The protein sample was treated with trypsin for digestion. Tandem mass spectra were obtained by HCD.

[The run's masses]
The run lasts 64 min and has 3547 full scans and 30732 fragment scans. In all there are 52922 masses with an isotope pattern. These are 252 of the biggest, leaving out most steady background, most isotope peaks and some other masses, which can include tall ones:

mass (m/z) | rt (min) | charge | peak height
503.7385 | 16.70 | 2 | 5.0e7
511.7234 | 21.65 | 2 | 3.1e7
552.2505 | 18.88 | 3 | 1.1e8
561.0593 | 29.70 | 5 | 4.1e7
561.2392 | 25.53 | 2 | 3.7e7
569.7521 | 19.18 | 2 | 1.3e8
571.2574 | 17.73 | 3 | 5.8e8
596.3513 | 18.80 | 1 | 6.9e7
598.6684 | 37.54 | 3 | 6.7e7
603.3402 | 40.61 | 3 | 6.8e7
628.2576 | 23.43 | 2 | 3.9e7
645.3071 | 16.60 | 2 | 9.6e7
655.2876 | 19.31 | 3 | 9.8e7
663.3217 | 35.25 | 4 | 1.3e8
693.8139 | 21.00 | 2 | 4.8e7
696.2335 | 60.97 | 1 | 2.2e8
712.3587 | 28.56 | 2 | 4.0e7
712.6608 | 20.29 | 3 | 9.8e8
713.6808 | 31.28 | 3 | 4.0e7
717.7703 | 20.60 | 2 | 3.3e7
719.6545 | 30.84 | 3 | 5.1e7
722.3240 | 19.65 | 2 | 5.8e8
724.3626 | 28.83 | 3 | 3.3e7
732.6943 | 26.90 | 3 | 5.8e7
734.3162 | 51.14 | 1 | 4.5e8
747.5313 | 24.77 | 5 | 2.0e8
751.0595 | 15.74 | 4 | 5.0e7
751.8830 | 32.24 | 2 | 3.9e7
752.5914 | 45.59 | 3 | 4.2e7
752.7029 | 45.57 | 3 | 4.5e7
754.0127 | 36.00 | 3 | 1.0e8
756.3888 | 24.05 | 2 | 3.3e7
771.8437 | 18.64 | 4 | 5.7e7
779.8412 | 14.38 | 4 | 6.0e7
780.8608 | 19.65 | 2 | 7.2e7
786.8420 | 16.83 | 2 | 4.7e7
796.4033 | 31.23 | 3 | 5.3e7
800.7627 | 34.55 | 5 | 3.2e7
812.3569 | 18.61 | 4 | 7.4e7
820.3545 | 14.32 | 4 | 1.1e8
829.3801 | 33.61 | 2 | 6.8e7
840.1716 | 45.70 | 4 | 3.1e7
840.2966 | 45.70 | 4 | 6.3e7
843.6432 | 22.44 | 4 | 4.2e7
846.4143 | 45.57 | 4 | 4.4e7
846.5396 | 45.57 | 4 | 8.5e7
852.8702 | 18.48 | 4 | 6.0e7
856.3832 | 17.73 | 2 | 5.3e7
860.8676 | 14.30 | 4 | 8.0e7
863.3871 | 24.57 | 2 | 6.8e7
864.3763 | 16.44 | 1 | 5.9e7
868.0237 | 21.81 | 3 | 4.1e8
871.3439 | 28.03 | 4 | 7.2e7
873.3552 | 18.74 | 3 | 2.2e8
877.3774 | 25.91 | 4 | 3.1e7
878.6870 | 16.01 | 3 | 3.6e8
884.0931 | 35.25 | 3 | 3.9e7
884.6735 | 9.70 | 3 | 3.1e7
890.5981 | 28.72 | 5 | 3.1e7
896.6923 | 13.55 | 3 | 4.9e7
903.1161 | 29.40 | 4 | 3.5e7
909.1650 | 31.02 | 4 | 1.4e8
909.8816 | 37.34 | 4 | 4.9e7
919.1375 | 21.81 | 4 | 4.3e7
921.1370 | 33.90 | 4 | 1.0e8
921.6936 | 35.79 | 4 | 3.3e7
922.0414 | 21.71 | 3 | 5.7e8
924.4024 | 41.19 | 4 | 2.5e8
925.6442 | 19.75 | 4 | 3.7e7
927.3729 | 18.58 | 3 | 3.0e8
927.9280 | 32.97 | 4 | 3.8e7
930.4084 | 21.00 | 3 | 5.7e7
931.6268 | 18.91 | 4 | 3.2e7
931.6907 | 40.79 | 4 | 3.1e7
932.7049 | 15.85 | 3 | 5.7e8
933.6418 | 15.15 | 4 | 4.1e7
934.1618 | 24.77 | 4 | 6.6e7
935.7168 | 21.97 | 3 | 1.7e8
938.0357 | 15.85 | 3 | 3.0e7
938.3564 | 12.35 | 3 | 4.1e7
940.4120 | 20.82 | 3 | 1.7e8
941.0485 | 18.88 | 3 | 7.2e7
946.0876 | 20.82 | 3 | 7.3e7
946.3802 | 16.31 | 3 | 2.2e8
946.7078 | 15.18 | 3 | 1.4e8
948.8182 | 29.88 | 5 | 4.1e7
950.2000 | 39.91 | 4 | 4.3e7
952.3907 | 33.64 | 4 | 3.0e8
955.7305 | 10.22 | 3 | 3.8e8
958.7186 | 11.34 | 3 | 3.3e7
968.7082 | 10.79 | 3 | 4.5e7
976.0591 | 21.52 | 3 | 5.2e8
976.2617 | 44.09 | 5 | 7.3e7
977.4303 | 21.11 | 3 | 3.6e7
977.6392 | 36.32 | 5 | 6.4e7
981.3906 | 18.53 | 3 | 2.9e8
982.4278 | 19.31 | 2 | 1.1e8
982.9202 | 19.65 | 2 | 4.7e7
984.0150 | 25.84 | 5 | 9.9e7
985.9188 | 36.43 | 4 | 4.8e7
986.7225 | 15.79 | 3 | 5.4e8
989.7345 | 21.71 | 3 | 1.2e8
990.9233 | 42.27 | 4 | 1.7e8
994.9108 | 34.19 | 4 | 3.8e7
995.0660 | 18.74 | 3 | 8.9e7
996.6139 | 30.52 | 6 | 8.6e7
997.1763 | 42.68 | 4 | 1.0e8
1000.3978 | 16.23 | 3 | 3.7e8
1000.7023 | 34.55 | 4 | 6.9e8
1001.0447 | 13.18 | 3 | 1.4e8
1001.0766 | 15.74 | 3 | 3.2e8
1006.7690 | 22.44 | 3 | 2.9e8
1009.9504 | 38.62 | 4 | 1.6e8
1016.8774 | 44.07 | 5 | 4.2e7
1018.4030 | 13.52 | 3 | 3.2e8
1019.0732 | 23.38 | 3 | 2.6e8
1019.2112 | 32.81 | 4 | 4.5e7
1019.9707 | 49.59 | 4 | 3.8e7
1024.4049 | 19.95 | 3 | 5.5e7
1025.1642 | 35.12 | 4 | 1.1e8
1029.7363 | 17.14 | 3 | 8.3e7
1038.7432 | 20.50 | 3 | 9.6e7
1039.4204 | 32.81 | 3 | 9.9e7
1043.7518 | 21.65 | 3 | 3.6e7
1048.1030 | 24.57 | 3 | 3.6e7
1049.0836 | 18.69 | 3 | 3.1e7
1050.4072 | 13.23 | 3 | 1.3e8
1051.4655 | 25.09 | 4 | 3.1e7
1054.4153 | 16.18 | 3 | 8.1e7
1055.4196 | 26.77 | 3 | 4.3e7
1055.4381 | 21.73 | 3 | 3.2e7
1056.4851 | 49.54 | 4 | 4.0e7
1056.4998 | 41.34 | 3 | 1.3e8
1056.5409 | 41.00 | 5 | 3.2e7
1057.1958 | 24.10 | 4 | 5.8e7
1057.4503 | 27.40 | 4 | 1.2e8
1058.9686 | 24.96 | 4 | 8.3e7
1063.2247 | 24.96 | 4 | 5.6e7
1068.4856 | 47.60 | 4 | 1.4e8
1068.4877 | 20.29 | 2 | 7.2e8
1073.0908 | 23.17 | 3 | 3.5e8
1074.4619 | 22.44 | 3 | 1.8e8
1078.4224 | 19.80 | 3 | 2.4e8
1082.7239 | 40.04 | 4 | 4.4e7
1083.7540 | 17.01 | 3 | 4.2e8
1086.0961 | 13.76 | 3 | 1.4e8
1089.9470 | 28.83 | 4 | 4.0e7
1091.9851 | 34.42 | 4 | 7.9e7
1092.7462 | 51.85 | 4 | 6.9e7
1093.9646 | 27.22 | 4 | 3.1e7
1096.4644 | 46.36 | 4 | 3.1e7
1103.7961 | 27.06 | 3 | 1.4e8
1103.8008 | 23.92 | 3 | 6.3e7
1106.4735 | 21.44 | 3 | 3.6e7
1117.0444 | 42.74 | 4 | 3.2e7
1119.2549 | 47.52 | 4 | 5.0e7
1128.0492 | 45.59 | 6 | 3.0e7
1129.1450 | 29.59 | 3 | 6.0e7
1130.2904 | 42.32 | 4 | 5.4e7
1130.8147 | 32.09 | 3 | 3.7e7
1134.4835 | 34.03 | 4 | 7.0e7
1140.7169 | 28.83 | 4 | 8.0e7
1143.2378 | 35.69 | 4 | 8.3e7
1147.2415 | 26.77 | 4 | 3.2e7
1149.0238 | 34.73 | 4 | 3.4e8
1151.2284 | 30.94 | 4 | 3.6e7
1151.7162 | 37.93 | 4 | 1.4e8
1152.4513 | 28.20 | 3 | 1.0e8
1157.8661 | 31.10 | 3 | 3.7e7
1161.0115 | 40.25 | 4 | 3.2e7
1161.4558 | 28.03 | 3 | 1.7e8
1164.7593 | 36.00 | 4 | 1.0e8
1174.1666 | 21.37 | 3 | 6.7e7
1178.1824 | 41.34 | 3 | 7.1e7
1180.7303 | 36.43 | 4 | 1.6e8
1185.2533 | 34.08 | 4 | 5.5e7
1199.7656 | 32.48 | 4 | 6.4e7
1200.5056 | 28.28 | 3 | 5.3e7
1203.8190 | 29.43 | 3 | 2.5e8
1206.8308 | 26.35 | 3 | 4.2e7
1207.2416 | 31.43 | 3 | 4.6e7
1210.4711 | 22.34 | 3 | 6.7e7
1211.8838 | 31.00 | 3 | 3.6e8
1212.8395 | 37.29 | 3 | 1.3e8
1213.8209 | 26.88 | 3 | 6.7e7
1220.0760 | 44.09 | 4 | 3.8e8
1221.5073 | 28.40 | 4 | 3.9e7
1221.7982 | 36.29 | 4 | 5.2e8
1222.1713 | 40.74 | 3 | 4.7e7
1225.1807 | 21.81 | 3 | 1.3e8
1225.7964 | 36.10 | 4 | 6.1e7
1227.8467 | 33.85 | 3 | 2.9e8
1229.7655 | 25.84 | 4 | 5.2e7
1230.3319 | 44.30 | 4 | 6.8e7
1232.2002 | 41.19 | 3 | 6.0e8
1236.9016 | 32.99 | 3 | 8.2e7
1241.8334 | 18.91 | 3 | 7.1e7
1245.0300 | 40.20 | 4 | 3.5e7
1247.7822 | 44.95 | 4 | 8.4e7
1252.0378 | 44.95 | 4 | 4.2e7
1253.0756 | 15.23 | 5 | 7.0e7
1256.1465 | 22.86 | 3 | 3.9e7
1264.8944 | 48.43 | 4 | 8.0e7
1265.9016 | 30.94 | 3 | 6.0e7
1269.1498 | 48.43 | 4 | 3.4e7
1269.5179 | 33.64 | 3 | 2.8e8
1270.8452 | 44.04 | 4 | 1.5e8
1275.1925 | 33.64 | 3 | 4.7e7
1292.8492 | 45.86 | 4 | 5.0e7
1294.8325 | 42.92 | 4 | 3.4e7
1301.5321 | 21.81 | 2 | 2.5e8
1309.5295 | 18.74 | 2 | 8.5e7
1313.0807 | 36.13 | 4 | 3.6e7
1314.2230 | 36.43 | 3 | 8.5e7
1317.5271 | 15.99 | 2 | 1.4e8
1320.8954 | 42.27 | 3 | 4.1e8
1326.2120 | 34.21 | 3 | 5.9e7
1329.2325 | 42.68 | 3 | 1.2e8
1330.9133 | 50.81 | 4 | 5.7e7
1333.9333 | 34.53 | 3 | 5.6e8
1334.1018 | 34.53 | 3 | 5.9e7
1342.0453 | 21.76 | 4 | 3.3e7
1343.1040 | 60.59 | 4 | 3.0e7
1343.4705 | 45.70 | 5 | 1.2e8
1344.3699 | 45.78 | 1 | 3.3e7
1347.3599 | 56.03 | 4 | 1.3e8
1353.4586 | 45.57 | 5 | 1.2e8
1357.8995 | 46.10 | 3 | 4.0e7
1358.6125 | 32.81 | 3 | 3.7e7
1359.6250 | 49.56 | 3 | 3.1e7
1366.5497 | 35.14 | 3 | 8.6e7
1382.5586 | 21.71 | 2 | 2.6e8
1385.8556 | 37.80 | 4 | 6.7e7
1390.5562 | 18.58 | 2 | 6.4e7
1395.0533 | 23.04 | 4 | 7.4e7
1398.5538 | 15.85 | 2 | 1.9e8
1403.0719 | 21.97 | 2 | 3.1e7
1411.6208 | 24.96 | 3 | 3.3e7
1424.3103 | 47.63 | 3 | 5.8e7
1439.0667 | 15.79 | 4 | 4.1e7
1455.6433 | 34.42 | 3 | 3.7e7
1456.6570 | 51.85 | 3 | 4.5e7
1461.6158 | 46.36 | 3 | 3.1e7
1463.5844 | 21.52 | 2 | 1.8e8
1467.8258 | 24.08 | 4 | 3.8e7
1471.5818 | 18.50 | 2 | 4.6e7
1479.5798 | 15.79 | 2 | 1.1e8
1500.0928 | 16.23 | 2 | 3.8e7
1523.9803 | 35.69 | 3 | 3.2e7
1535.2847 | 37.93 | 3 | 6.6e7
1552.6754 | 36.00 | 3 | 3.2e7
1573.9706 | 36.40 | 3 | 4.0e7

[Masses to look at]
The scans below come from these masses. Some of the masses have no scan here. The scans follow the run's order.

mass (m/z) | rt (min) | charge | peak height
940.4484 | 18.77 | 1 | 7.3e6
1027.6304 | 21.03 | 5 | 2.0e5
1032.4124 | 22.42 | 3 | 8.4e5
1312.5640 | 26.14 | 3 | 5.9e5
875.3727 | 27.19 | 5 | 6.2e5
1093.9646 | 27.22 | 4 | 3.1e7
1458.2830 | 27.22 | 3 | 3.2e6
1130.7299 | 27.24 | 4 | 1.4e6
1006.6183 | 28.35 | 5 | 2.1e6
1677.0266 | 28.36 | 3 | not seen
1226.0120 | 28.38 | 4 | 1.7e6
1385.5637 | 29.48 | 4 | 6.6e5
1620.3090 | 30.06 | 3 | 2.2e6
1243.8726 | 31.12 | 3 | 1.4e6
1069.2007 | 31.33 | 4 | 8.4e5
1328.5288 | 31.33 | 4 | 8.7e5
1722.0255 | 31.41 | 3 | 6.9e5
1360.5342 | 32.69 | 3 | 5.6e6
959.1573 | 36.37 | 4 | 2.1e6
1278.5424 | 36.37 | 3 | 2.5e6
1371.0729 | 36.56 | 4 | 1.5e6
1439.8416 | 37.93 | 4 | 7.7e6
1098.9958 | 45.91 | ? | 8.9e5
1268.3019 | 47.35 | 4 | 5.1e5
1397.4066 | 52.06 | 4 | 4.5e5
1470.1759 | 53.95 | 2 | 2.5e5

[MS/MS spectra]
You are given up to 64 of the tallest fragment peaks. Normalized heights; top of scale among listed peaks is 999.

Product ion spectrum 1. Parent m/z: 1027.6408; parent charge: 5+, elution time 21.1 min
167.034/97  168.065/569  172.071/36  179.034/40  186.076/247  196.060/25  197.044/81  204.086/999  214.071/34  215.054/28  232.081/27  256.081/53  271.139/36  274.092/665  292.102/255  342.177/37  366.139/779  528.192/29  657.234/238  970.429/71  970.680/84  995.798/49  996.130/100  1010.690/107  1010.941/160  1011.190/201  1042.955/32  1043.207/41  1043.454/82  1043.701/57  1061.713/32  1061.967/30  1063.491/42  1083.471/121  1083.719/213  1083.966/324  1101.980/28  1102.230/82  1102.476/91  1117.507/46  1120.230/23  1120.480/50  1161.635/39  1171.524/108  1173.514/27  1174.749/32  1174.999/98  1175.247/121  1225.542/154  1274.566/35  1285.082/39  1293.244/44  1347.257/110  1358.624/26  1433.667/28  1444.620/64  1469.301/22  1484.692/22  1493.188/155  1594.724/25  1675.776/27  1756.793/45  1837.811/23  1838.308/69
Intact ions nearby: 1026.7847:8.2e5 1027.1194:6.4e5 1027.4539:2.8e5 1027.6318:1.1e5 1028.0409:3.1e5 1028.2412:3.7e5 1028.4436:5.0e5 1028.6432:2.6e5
Peaks accounted for: -
Proposed peptides: no confident match

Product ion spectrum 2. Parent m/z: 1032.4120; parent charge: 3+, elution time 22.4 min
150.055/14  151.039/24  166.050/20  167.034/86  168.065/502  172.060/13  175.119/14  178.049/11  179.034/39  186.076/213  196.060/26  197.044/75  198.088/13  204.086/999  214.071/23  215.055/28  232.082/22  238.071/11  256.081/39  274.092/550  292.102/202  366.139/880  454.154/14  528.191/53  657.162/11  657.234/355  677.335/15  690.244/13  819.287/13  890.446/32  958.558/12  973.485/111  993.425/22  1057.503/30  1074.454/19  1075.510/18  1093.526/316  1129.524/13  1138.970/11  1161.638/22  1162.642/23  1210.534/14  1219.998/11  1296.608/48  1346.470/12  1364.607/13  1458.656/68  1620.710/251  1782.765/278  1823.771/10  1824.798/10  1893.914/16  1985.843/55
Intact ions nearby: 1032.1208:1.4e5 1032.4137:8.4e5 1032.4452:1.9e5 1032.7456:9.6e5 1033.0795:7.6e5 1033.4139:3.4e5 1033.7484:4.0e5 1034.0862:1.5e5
Peaks accounted for: 175.119: y1, 677.335: y6, 168.065: HexNAc-2H2O, 186.076: HexNAc-H2O, 204.086: HexNAc, 274.092: NeuAc-H2O, 292.102: NeuAc, 366.139: HexHexNAc, 528.191: Hex2HexNAc, 657.234: HexHexNAcNeuAc, 890.446: Y0, 1093.526: Y1, 1296.608: Y2, 1458.656: Y3, 1620.710: Y4, 1782.765: Y5
Proposed peptides:
1. N[+2204.7724]VSWATGR | probable, 90%

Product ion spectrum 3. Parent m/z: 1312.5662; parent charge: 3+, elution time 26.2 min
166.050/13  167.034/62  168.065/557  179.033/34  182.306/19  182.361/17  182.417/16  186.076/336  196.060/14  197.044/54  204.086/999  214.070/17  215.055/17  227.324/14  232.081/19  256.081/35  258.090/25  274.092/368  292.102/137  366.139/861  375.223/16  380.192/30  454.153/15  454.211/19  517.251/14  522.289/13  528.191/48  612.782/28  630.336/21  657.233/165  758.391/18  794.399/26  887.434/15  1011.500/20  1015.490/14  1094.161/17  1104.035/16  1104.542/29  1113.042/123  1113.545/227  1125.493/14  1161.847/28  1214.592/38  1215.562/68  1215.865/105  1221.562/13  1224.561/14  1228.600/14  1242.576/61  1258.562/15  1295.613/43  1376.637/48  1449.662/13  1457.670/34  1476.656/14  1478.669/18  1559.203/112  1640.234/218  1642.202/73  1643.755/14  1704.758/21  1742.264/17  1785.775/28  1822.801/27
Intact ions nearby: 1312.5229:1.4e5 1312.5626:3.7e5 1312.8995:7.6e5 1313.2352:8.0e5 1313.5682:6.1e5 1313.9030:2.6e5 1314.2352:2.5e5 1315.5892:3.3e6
Peaks accounted for: 375.223: y3, 522.289: y4, 794.399: y7, 380.192: b3, 517.251: b4, 630.336: b5, 758.391: b6, 887.434: b7, 1015.490: b8, 1228.600: b10, 168.065: HexNAc-2H2O, 186.076: HexNAc-H2O, 204.086: HexNAc, 274.092: NeuAc-H2O, 292.102: NeuAc, 366.139: HexHexNAc, 528.191: Hex2HexNAc, 657.233: HexHexNAcNeuAc, 1011.500: Y0^2+, 1113.042: Y1^2+, 1214.592: Y2^2+, 1295.613: Y3^2+, 1376.637: Y4^2+, 1457.670: Y5^2+, 1113.545: Y1^2+ isotope
Proposed peptides:
1. ELHHLQEQN[+1913.6770]VSNAFLDK | probable, 90%

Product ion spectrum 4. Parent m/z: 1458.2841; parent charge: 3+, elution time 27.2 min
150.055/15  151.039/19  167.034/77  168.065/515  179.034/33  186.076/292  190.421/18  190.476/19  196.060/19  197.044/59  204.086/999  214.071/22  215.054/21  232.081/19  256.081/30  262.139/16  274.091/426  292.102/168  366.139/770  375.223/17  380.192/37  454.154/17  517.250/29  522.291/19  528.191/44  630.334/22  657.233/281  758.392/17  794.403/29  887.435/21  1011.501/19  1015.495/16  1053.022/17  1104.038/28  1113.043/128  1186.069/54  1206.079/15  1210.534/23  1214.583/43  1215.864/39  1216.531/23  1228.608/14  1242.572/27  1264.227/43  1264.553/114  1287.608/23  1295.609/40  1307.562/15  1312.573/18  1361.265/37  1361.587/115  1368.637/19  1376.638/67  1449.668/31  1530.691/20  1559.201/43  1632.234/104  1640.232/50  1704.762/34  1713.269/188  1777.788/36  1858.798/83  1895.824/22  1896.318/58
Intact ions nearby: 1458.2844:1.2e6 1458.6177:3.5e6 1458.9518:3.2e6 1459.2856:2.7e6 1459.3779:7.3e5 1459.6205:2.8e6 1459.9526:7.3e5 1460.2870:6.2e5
Peaks accounted for: 262.139: y2, 375.223: y3, 522.291: y4, 794.403: y7, 380.192: b3, 517.250: b4, 630.334: b5, 758.392: b6, 887.435: b7, 1015.495: b8, 1228.608: b10, 168.065: HexNAc-2H2O, 186.076: HexNAc-H2O, 204.086: HexNAc, 274.091: NeuAc-H2O, 292.102: NeuAc, 366.139: HexHexNAc, 528.191: Hex2HexNAc, 657.233: HexHexNAcNeuAc, 1011.501: Y0^2+, 1113.043: Y1^2+, 1186.069: Y1+Fuc^2+, 1214.583: Y2^2+, 1287.608: Y2+Fuc^2+, 1295.609: Y3^2+, 1376.638: Y4^2+
Proposed peptides:
1. ELHHLQEQN[+2350.8304]VSNAFLDK | probable, 90%

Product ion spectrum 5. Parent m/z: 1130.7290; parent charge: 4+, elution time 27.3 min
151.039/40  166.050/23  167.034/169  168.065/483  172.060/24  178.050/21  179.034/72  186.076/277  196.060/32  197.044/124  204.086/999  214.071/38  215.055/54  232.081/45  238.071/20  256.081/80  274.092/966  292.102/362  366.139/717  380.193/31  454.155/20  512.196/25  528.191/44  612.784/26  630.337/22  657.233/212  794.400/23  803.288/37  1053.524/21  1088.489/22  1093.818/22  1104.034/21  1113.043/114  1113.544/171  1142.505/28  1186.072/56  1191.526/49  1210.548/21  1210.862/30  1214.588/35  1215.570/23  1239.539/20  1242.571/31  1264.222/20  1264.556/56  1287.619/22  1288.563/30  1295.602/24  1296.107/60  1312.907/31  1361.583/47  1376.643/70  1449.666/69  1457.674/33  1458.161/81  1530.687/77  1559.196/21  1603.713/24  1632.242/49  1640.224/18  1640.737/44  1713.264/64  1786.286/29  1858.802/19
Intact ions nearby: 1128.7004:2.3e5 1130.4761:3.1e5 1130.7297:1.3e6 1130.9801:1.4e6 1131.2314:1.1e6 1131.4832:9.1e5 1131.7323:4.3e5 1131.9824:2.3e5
Peaks accounted for: -
Proposed peptides: unassigned

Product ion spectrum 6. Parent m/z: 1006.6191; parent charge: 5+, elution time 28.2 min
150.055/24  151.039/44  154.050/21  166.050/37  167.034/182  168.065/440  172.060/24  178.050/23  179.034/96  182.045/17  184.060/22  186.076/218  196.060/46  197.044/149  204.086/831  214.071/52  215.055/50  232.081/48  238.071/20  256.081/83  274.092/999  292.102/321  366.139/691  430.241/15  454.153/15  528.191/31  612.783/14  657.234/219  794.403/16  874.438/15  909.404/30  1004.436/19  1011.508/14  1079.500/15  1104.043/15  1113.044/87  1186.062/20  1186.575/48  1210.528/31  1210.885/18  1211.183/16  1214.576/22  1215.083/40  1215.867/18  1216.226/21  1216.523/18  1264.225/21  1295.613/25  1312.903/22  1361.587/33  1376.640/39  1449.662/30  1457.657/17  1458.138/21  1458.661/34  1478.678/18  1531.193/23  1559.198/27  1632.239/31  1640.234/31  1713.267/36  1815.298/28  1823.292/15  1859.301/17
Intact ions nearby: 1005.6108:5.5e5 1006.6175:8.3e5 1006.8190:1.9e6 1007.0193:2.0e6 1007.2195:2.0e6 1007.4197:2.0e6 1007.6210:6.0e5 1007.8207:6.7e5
Peaks accounted for: -
Proposed peptides: unidentified

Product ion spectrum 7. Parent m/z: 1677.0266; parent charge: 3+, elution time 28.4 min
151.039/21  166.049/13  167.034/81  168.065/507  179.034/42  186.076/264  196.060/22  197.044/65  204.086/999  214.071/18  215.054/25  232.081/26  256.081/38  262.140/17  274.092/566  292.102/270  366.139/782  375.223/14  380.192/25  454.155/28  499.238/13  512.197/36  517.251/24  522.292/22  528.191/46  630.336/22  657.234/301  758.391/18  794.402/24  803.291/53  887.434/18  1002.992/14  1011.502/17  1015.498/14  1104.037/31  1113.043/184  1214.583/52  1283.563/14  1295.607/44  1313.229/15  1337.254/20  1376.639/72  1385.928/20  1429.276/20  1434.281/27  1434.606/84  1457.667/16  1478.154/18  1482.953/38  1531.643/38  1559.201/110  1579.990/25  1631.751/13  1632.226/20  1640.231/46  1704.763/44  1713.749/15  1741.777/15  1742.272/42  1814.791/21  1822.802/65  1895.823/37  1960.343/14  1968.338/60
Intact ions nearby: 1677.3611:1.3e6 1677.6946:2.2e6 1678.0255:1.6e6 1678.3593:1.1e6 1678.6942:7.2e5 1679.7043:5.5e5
Peaks accounted for: 262.140: y2, 375.223: y3, 522.292: y4, 794.402: y7, 380.192: b3, 517.251: b4, 630.336: b5, 758.391: b6, 887.434: b7, 1015.498: b8, 499.238: b4-H2O, 168.065: HexNAc-2H2O, 186.076: HexNAc-H2O, 204.086: HexNAc, 274.092: NeuAc-H2O, 292.102: NeuAc, 366.139: HexHexNAc, 512.197: HexHexNAcFuc, 528.191: Hex2HexNAc, 657.234: HexHexNAcNeuAc, 1011.502: Y0^2+, 1113.043: Y1^2+, 1214.583: Y2^2+, 1295.607: Y3^2+, 1376.639: Y4^2+, 1457.667: Y5^2+
Proposed peptides:
1. ELHHLQEQN[+3007.0580]VSNAFLDK | probable, 90%

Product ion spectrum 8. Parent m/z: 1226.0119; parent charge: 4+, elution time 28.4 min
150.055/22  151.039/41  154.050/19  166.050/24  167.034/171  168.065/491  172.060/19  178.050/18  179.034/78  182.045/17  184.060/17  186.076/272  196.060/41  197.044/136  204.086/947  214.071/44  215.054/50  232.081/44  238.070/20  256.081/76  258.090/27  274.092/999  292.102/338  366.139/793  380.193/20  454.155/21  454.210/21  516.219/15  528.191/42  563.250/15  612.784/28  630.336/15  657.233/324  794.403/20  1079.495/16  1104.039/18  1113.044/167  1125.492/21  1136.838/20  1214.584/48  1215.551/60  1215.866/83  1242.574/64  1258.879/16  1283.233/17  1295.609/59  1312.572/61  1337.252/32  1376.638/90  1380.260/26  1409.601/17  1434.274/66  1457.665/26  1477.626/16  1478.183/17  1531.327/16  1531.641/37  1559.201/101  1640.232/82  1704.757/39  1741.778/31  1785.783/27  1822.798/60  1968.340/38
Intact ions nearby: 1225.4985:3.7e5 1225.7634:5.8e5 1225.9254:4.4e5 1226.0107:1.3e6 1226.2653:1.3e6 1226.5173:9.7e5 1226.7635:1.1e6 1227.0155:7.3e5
Peaks accounted for: -
Proposed peptides: not identified

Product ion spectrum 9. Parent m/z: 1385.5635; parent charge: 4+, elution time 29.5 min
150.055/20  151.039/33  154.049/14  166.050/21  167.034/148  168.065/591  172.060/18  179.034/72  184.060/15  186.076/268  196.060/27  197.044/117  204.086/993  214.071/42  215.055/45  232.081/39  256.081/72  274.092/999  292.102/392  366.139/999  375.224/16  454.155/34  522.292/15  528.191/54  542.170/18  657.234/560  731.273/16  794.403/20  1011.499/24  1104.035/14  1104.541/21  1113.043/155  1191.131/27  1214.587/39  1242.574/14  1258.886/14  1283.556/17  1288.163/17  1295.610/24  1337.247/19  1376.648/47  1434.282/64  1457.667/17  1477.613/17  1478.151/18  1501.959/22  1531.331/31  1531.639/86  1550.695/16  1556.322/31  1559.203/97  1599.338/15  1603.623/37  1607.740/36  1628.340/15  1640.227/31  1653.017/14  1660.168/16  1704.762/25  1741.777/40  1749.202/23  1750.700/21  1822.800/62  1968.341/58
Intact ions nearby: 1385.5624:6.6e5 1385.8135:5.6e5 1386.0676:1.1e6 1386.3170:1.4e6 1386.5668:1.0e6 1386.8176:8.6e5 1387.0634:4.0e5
Peaks accounted for: -
Proposed peptides: no peptide assigned

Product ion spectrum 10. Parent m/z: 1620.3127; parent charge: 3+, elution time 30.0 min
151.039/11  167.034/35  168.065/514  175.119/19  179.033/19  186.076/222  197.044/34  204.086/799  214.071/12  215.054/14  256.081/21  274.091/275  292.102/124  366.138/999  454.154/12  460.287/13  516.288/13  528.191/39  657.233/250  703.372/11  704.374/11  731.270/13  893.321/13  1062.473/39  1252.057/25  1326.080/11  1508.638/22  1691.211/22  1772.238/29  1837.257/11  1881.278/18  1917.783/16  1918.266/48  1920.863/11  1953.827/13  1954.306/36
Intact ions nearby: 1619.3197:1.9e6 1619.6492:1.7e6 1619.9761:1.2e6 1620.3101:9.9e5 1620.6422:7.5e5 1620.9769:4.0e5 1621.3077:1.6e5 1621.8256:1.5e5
Peaks accounted for: -
Proposed peptides: no peptide assigned

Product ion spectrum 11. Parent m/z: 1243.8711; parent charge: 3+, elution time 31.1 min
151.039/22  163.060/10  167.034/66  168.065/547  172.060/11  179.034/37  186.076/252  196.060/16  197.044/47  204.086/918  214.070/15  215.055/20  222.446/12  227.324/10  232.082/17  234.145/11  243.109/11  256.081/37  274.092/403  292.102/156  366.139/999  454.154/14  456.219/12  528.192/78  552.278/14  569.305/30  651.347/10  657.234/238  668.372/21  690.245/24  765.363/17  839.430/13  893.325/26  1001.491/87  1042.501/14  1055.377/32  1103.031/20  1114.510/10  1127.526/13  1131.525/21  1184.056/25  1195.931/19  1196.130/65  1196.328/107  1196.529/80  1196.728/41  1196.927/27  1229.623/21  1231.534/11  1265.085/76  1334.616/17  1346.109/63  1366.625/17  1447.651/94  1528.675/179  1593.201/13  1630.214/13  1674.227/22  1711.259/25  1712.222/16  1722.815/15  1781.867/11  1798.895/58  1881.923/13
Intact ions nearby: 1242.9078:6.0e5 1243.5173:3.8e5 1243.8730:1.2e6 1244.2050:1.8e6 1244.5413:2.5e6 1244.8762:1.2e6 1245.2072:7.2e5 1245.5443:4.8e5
Peaks accounted for: 234.145: y2, 839.430: y8, 1131.525: y10, 456.219: b4, 569.305: b5, 668.372: b6, 1114.510: y10-NH3, 552.278: b5-NH3, 651.347: b6-NH3, 168.065: HexNAc-2H2O, 186.076: HexNAc-H2O, 204.086: HexNAc, 366.139: HexHexNAc, 528.192: Hex2HexNAc, 1001.491: Y1^2+, 1103.031: Y2^2+, 1184.056: Y3^2+, 1265.085: Y4^2+, 1346.109: Y5^2+, 1798.895: Y0, 243.109: int(NQ)
Proposed peptides:
1. VNQNLVYESGSLNFSK plus an N-glycan near 1931 Da; its composition is open | probable, 90%

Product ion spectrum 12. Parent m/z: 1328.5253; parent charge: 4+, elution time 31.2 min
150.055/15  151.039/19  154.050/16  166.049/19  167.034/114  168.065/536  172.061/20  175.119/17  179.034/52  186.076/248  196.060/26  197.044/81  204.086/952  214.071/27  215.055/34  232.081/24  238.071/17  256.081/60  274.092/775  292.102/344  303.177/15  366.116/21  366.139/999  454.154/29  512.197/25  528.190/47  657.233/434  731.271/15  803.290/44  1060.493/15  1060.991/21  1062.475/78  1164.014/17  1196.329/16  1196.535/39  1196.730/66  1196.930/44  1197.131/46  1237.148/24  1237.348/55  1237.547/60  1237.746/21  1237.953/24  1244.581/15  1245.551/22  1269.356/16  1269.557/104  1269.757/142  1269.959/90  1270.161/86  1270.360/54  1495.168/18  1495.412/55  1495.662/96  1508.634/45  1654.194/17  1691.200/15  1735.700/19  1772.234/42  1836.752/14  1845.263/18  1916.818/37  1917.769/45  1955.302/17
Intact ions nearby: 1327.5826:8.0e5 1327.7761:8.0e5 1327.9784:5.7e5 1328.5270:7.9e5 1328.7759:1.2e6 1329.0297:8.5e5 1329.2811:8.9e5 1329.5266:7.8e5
Peaks accounted for: -
Proposed peptides: no peptide assigned

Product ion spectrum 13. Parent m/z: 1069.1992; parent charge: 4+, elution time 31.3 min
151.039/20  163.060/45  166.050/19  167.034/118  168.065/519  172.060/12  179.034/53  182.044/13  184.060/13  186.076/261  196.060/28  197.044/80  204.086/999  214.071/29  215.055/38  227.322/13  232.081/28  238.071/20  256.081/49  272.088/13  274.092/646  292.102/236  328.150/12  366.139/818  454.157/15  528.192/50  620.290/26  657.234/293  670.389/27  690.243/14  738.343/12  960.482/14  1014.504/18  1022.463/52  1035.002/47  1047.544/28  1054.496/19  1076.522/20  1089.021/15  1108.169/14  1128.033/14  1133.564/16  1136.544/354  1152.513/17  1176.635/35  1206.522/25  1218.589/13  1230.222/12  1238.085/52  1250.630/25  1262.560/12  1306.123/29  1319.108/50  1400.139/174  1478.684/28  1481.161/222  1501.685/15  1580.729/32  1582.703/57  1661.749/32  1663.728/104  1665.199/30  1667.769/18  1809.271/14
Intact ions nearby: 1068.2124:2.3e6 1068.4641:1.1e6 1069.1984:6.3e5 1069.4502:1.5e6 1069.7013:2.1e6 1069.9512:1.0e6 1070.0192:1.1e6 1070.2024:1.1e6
Peaks accounted for: -
Proposed peptides: none found

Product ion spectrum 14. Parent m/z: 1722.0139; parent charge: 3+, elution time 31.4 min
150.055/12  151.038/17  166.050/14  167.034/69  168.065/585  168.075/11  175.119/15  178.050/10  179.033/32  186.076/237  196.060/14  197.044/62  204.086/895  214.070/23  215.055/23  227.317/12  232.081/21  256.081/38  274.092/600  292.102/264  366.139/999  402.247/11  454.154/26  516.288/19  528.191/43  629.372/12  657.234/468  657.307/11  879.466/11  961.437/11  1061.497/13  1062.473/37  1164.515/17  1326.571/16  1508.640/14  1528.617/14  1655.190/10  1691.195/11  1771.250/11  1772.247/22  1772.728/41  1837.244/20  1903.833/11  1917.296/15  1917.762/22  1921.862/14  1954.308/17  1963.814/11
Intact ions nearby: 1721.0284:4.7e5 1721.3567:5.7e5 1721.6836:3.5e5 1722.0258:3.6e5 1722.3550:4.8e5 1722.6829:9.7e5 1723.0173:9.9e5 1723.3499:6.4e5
Peaks accounted for: -
Proposed peptides: not identified

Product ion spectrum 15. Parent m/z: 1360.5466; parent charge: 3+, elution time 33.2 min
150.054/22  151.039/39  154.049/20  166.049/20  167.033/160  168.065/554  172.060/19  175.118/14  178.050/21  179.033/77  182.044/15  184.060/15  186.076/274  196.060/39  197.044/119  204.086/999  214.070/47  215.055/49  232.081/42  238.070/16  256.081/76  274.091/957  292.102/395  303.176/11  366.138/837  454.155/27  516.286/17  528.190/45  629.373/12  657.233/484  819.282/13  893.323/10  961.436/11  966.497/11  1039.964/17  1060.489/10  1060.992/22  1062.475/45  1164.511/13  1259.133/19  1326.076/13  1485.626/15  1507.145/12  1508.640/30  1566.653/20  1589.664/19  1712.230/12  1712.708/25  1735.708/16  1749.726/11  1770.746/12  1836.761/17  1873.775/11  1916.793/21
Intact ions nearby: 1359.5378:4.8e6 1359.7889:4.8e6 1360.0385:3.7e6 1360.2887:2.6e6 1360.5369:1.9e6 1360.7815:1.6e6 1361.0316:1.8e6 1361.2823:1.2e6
Peaks accounted for: -
Proposed peptides: unassigned

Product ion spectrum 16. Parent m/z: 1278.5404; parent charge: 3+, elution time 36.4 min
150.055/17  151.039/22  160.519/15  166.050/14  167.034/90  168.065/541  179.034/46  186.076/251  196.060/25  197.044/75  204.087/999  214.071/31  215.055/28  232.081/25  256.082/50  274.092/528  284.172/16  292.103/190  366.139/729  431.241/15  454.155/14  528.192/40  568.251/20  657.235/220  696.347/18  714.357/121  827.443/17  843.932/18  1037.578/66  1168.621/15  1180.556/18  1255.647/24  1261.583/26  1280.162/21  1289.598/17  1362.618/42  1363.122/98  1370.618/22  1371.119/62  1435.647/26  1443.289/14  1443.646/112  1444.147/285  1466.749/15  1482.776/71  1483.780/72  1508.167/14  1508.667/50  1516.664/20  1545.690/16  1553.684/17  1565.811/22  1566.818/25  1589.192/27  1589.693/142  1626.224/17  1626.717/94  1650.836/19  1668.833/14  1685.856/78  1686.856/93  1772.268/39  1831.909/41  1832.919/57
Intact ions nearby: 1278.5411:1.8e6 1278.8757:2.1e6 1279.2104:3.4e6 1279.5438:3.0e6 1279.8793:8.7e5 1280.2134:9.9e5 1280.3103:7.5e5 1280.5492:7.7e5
Peaks accounted for: 284.172: y2, 431.241: y3, 714.357: y6, 827.443: y7, 1037.578: y9, 1168.621: y10, 1255.647: y11, 696.347: y6-H2O, 168.065: HexNAc-2H2O, 186.076: HexNAc-H2O, 204.087: HexNAc, 274.092: NeuAc-H2O, 292.103: NeuAc, 366.139: HexHexNAc, 528.192: Hex2HexNAc, 657.235: HexHexNAcNeuAc, 1482.776: Y0, 1685.856: Y1, 1831.909: Y1+Fuc, 568.251: int(PADFH), 1483.780: Y0 isotope, 1686.856: Y1 isotope, 1832.919: Y1+Fuc isotope
Proposed peptides:
1. N[+2350.8304]LSMPLLPADFHK | probable, 90%

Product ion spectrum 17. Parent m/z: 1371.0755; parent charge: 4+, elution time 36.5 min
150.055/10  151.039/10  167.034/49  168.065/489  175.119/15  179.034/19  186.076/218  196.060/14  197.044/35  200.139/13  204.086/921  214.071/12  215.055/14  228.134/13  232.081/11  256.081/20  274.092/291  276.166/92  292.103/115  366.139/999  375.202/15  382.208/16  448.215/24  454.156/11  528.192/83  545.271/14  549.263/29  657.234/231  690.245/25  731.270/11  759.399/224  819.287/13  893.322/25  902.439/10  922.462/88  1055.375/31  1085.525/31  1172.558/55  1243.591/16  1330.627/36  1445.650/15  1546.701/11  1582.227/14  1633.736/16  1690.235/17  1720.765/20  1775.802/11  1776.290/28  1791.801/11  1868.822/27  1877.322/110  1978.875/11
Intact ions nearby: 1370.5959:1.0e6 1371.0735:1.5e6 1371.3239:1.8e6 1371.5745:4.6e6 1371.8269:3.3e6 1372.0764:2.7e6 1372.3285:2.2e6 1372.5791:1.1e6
Peaks accounted for: 175.119: y1, 276.166: y2, 448.215: y4, 549.263: y5, 759.399: y7, 922.462: y8, 1085.525: y9, 1172.558: y10, 1243.591: y11, 1330.627: y12, 1445.650: y13, 1546.701: y14, 1633.736: y15, 1720.765: y16, 1791.801: y17, 228.134: b2, 375.202: b3, 902.439: b8-NH3, 200.139: a2, 168.065: HexNAc-2H2O, 186.076: HexNAc-H2O, 204.086: HexNAc, 366.139: HexHexNAc, 528.192: Hex2HexNAc, 1775.802: Y0^2+, 1877.322: Y1^2+, 1978.875: Y2^2+, 382.208: int(PGLN), 545.271: int(PGLNY), 1776.290: Y0^2+ isotope
Proposed peptides:
1. QVFPGLNYC[+57.0215]TSGAYSNASSTDSASYYPLTGDTR with an N-glycan of about 1931 Da, composition not settled | probable, 90%

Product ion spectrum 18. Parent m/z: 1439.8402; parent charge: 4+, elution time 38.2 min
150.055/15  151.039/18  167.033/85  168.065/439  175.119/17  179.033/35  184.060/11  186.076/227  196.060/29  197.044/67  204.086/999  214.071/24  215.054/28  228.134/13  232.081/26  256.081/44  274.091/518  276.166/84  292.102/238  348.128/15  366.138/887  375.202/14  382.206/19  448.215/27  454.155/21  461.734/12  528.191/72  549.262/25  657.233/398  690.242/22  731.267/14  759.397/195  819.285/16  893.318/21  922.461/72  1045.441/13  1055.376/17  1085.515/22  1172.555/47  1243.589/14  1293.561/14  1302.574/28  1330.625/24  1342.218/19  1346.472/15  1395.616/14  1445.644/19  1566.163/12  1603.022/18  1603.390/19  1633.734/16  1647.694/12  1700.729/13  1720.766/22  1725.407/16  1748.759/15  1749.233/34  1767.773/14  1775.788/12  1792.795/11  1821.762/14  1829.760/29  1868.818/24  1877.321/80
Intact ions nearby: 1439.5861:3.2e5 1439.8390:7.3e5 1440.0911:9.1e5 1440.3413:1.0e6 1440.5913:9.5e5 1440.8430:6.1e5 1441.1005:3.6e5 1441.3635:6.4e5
Peaks accounted for: -
Proposed peptides: unassigned

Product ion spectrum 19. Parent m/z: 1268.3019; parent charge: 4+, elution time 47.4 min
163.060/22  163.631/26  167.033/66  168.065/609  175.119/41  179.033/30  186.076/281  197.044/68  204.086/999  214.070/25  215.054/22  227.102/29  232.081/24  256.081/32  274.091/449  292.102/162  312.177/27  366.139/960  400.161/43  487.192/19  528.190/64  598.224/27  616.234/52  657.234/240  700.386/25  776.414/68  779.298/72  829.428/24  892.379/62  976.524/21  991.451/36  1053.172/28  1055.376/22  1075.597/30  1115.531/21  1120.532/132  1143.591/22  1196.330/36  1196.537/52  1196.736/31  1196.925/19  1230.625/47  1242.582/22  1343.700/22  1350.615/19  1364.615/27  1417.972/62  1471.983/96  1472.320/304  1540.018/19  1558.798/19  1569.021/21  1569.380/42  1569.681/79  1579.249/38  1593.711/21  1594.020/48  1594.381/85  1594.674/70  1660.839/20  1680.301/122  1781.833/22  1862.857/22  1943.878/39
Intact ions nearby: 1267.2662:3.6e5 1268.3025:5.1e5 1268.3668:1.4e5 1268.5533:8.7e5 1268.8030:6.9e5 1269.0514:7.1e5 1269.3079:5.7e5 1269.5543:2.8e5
Peaks accounted for: 175.119: y1, 312.177: y2, 700.386: y5, 829.428: y6, 1143.591: y9, 1230.625: y10, 1343.700: y11, 1558.798: y13, 400.161: b3, 487.192: b4, 616.234: b5, 779.298: b6, 892.379: b7, 991.451: b8, 598.224: b5-H2O, 168.065: HexNAc-2H2O, 186.076: HexNAc-H2O, 204.086: HexNAc, 274.091: NeuAc-H2O, 292.102: NeuAc, 366.139: HexHexNAc, 528.190: Hex2HexNAc, 657.234: HexHexNAcNeuAc, 1120.532: Y1^3+, 1680.301: Y1^2+, 1781.833: Y2^2+, 1862.857: Y3^2+, 1943.878: Y4^2+
Proposed peptides:
1. DFHSEYIVSASN[+1913.6770]FTSQLSSQVEQFLHR | probable, 90%

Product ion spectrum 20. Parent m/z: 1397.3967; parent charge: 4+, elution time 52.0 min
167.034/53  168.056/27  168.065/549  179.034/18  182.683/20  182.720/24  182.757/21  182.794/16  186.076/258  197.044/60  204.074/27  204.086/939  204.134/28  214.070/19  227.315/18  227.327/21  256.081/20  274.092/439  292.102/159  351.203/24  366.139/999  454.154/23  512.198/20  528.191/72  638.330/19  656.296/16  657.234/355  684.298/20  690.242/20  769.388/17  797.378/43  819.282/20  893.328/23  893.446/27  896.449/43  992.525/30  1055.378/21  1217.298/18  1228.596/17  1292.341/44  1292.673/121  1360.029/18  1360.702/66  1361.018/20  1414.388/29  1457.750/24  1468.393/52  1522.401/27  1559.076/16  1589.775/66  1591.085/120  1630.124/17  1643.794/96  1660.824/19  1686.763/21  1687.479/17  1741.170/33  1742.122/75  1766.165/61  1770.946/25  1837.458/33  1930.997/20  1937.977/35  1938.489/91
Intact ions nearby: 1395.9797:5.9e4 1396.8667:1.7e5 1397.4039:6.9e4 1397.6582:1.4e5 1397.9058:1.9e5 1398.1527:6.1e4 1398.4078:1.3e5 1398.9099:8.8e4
Peaks accounted for: 204.134: y2, 351.203: y3, 638.330: y5, 1228.596: y10, 684.298: b7, 797.378: b8, 896.449: b9, 1457.750: b14, 656.296: a7, 769.388: a8, 168.065: HexNAc-2H2O, 186.076: HexNAc-H2O, 204.086: HexNAc, 366.139: HexHexNAc, 512.198: HexHexNAcFuc, 528.191: Hex2HexNAc, 1292.341: Y1^3+, 1360.029: Y2^3+, 1937.977: Y1^2+, 1292.673: Y1^3+ isotope, 1938.489: Y1^2+ isotope
Proposed peptides:
1. VEGSSSHLVTFTVLPLEIGLHNINFSLETWFGK with an N-glycan of about 1915 Da, composition not settled | probable, 90%

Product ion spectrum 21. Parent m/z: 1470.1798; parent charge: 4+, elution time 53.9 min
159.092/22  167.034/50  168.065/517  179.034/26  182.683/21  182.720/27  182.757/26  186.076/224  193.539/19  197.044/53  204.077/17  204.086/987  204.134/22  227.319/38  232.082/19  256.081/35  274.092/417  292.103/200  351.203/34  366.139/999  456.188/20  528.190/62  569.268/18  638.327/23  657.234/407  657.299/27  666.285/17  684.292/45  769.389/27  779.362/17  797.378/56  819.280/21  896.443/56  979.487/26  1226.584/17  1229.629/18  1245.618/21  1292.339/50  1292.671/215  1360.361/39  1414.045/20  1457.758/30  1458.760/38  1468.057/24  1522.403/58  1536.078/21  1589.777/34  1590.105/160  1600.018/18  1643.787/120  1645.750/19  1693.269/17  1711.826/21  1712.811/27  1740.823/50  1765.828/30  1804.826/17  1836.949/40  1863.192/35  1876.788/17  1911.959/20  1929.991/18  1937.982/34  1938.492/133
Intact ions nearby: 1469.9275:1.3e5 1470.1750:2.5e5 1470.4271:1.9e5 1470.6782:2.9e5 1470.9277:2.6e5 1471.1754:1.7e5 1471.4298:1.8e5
Peaks accounted for: 204.134: y2, 351.203: y3, 638.327: y5, 684.292: b7, 797.378: b8, 896.443: b9, 1245.618: b12, 1457.758: b14, 666.285: b7-H2O, 779.362: b8-H2O, 979.487: b10-H2O, 168.065: HexNAc-2H2O, 186.076: HexNAc-H2O, 204.086: HexNAc, 274.092: NeuAc-H2O, 292.103: NeuAc, 366.139: HexHexNAc, 528.190: Hex2HexNAc, 657.234: HexHexNAcNeuAc, 1292.339: Y1^3+, 1414.045: Y3^3+, 1468.057: Y4^3+, 1937.982: Y1^2+, 159.092: Imm-W, 1292.671: Y1^3+ isotope, 1458.760: b14 isotope, 1938.492: Y1^2+ isotope
Proposed peptides:
1. VEGSSSHLVTFTVLPLEIGLHNIN[+2204.7724]FSLETWFGK picked at isotope +1 | probable, 90%

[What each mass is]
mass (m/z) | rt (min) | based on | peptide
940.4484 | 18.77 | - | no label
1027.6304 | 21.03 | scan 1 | no label
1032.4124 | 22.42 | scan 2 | N[+2204.7724]VSWATGR
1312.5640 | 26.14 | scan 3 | ELHHLQEQN[+1913.6770]VSNAFLDK
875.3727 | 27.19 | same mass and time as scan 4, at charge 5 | ELHHLQEQN[+2350.8304]VSNAFLDK
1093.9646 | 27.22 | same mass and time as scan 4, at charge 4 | ELHHLQEQN[+2350.8304]VSNAFLDK
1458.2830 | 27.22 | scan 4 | ELHHLQEQN[+2350.8304]VSNAFLDK
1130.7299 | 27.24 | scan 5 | no label
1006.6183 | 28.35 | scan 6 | no label
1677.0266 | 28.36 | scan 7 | ELHHLQEQN[+3007.0580]VSNAFLDK
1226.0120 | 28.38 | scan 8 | no label
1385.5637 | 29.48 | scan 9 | no label
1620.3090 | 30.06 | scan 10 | no label
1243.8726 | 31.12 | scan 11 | VNQNLVYESGSLNFSK carrying about 1931 Da of N-glycan of unsettled composition
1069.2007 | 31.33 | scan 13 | no label
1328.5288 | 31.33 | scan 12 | no label
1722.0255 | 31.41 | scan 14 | no label
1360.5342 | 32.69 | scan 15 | no label
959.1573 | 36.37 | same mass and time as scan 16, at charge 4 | N[+2350.8304]LSMPLLPADFHK
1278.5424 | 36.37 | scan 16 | N[+2350.8304]LSMPLLPADFHK
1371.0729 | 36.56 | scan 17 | QVFPGLNYC[+57.0215]TSGAYSNASSTDSASYYPLTGDTR, glycosylated (about 1931 Da of glycan, composition uncertain)
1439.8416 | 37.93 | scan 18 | no label
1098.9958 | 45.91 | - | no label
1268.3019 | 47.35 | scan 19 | DFHSEYIVSASN[+1913.6770]FTSQLSSQVEQFLHR
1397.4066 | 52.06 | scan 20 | VEGSSSHLVTFTVLPLEIGLHNINFSLETWFGK with an N-glycan of about 1915 Da, composition not settled
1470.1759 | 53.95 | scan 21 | VEGSSSHLVTFTVLPLEIGLHNIN[+2204.7724]FSLETWFGK picked at isotope +1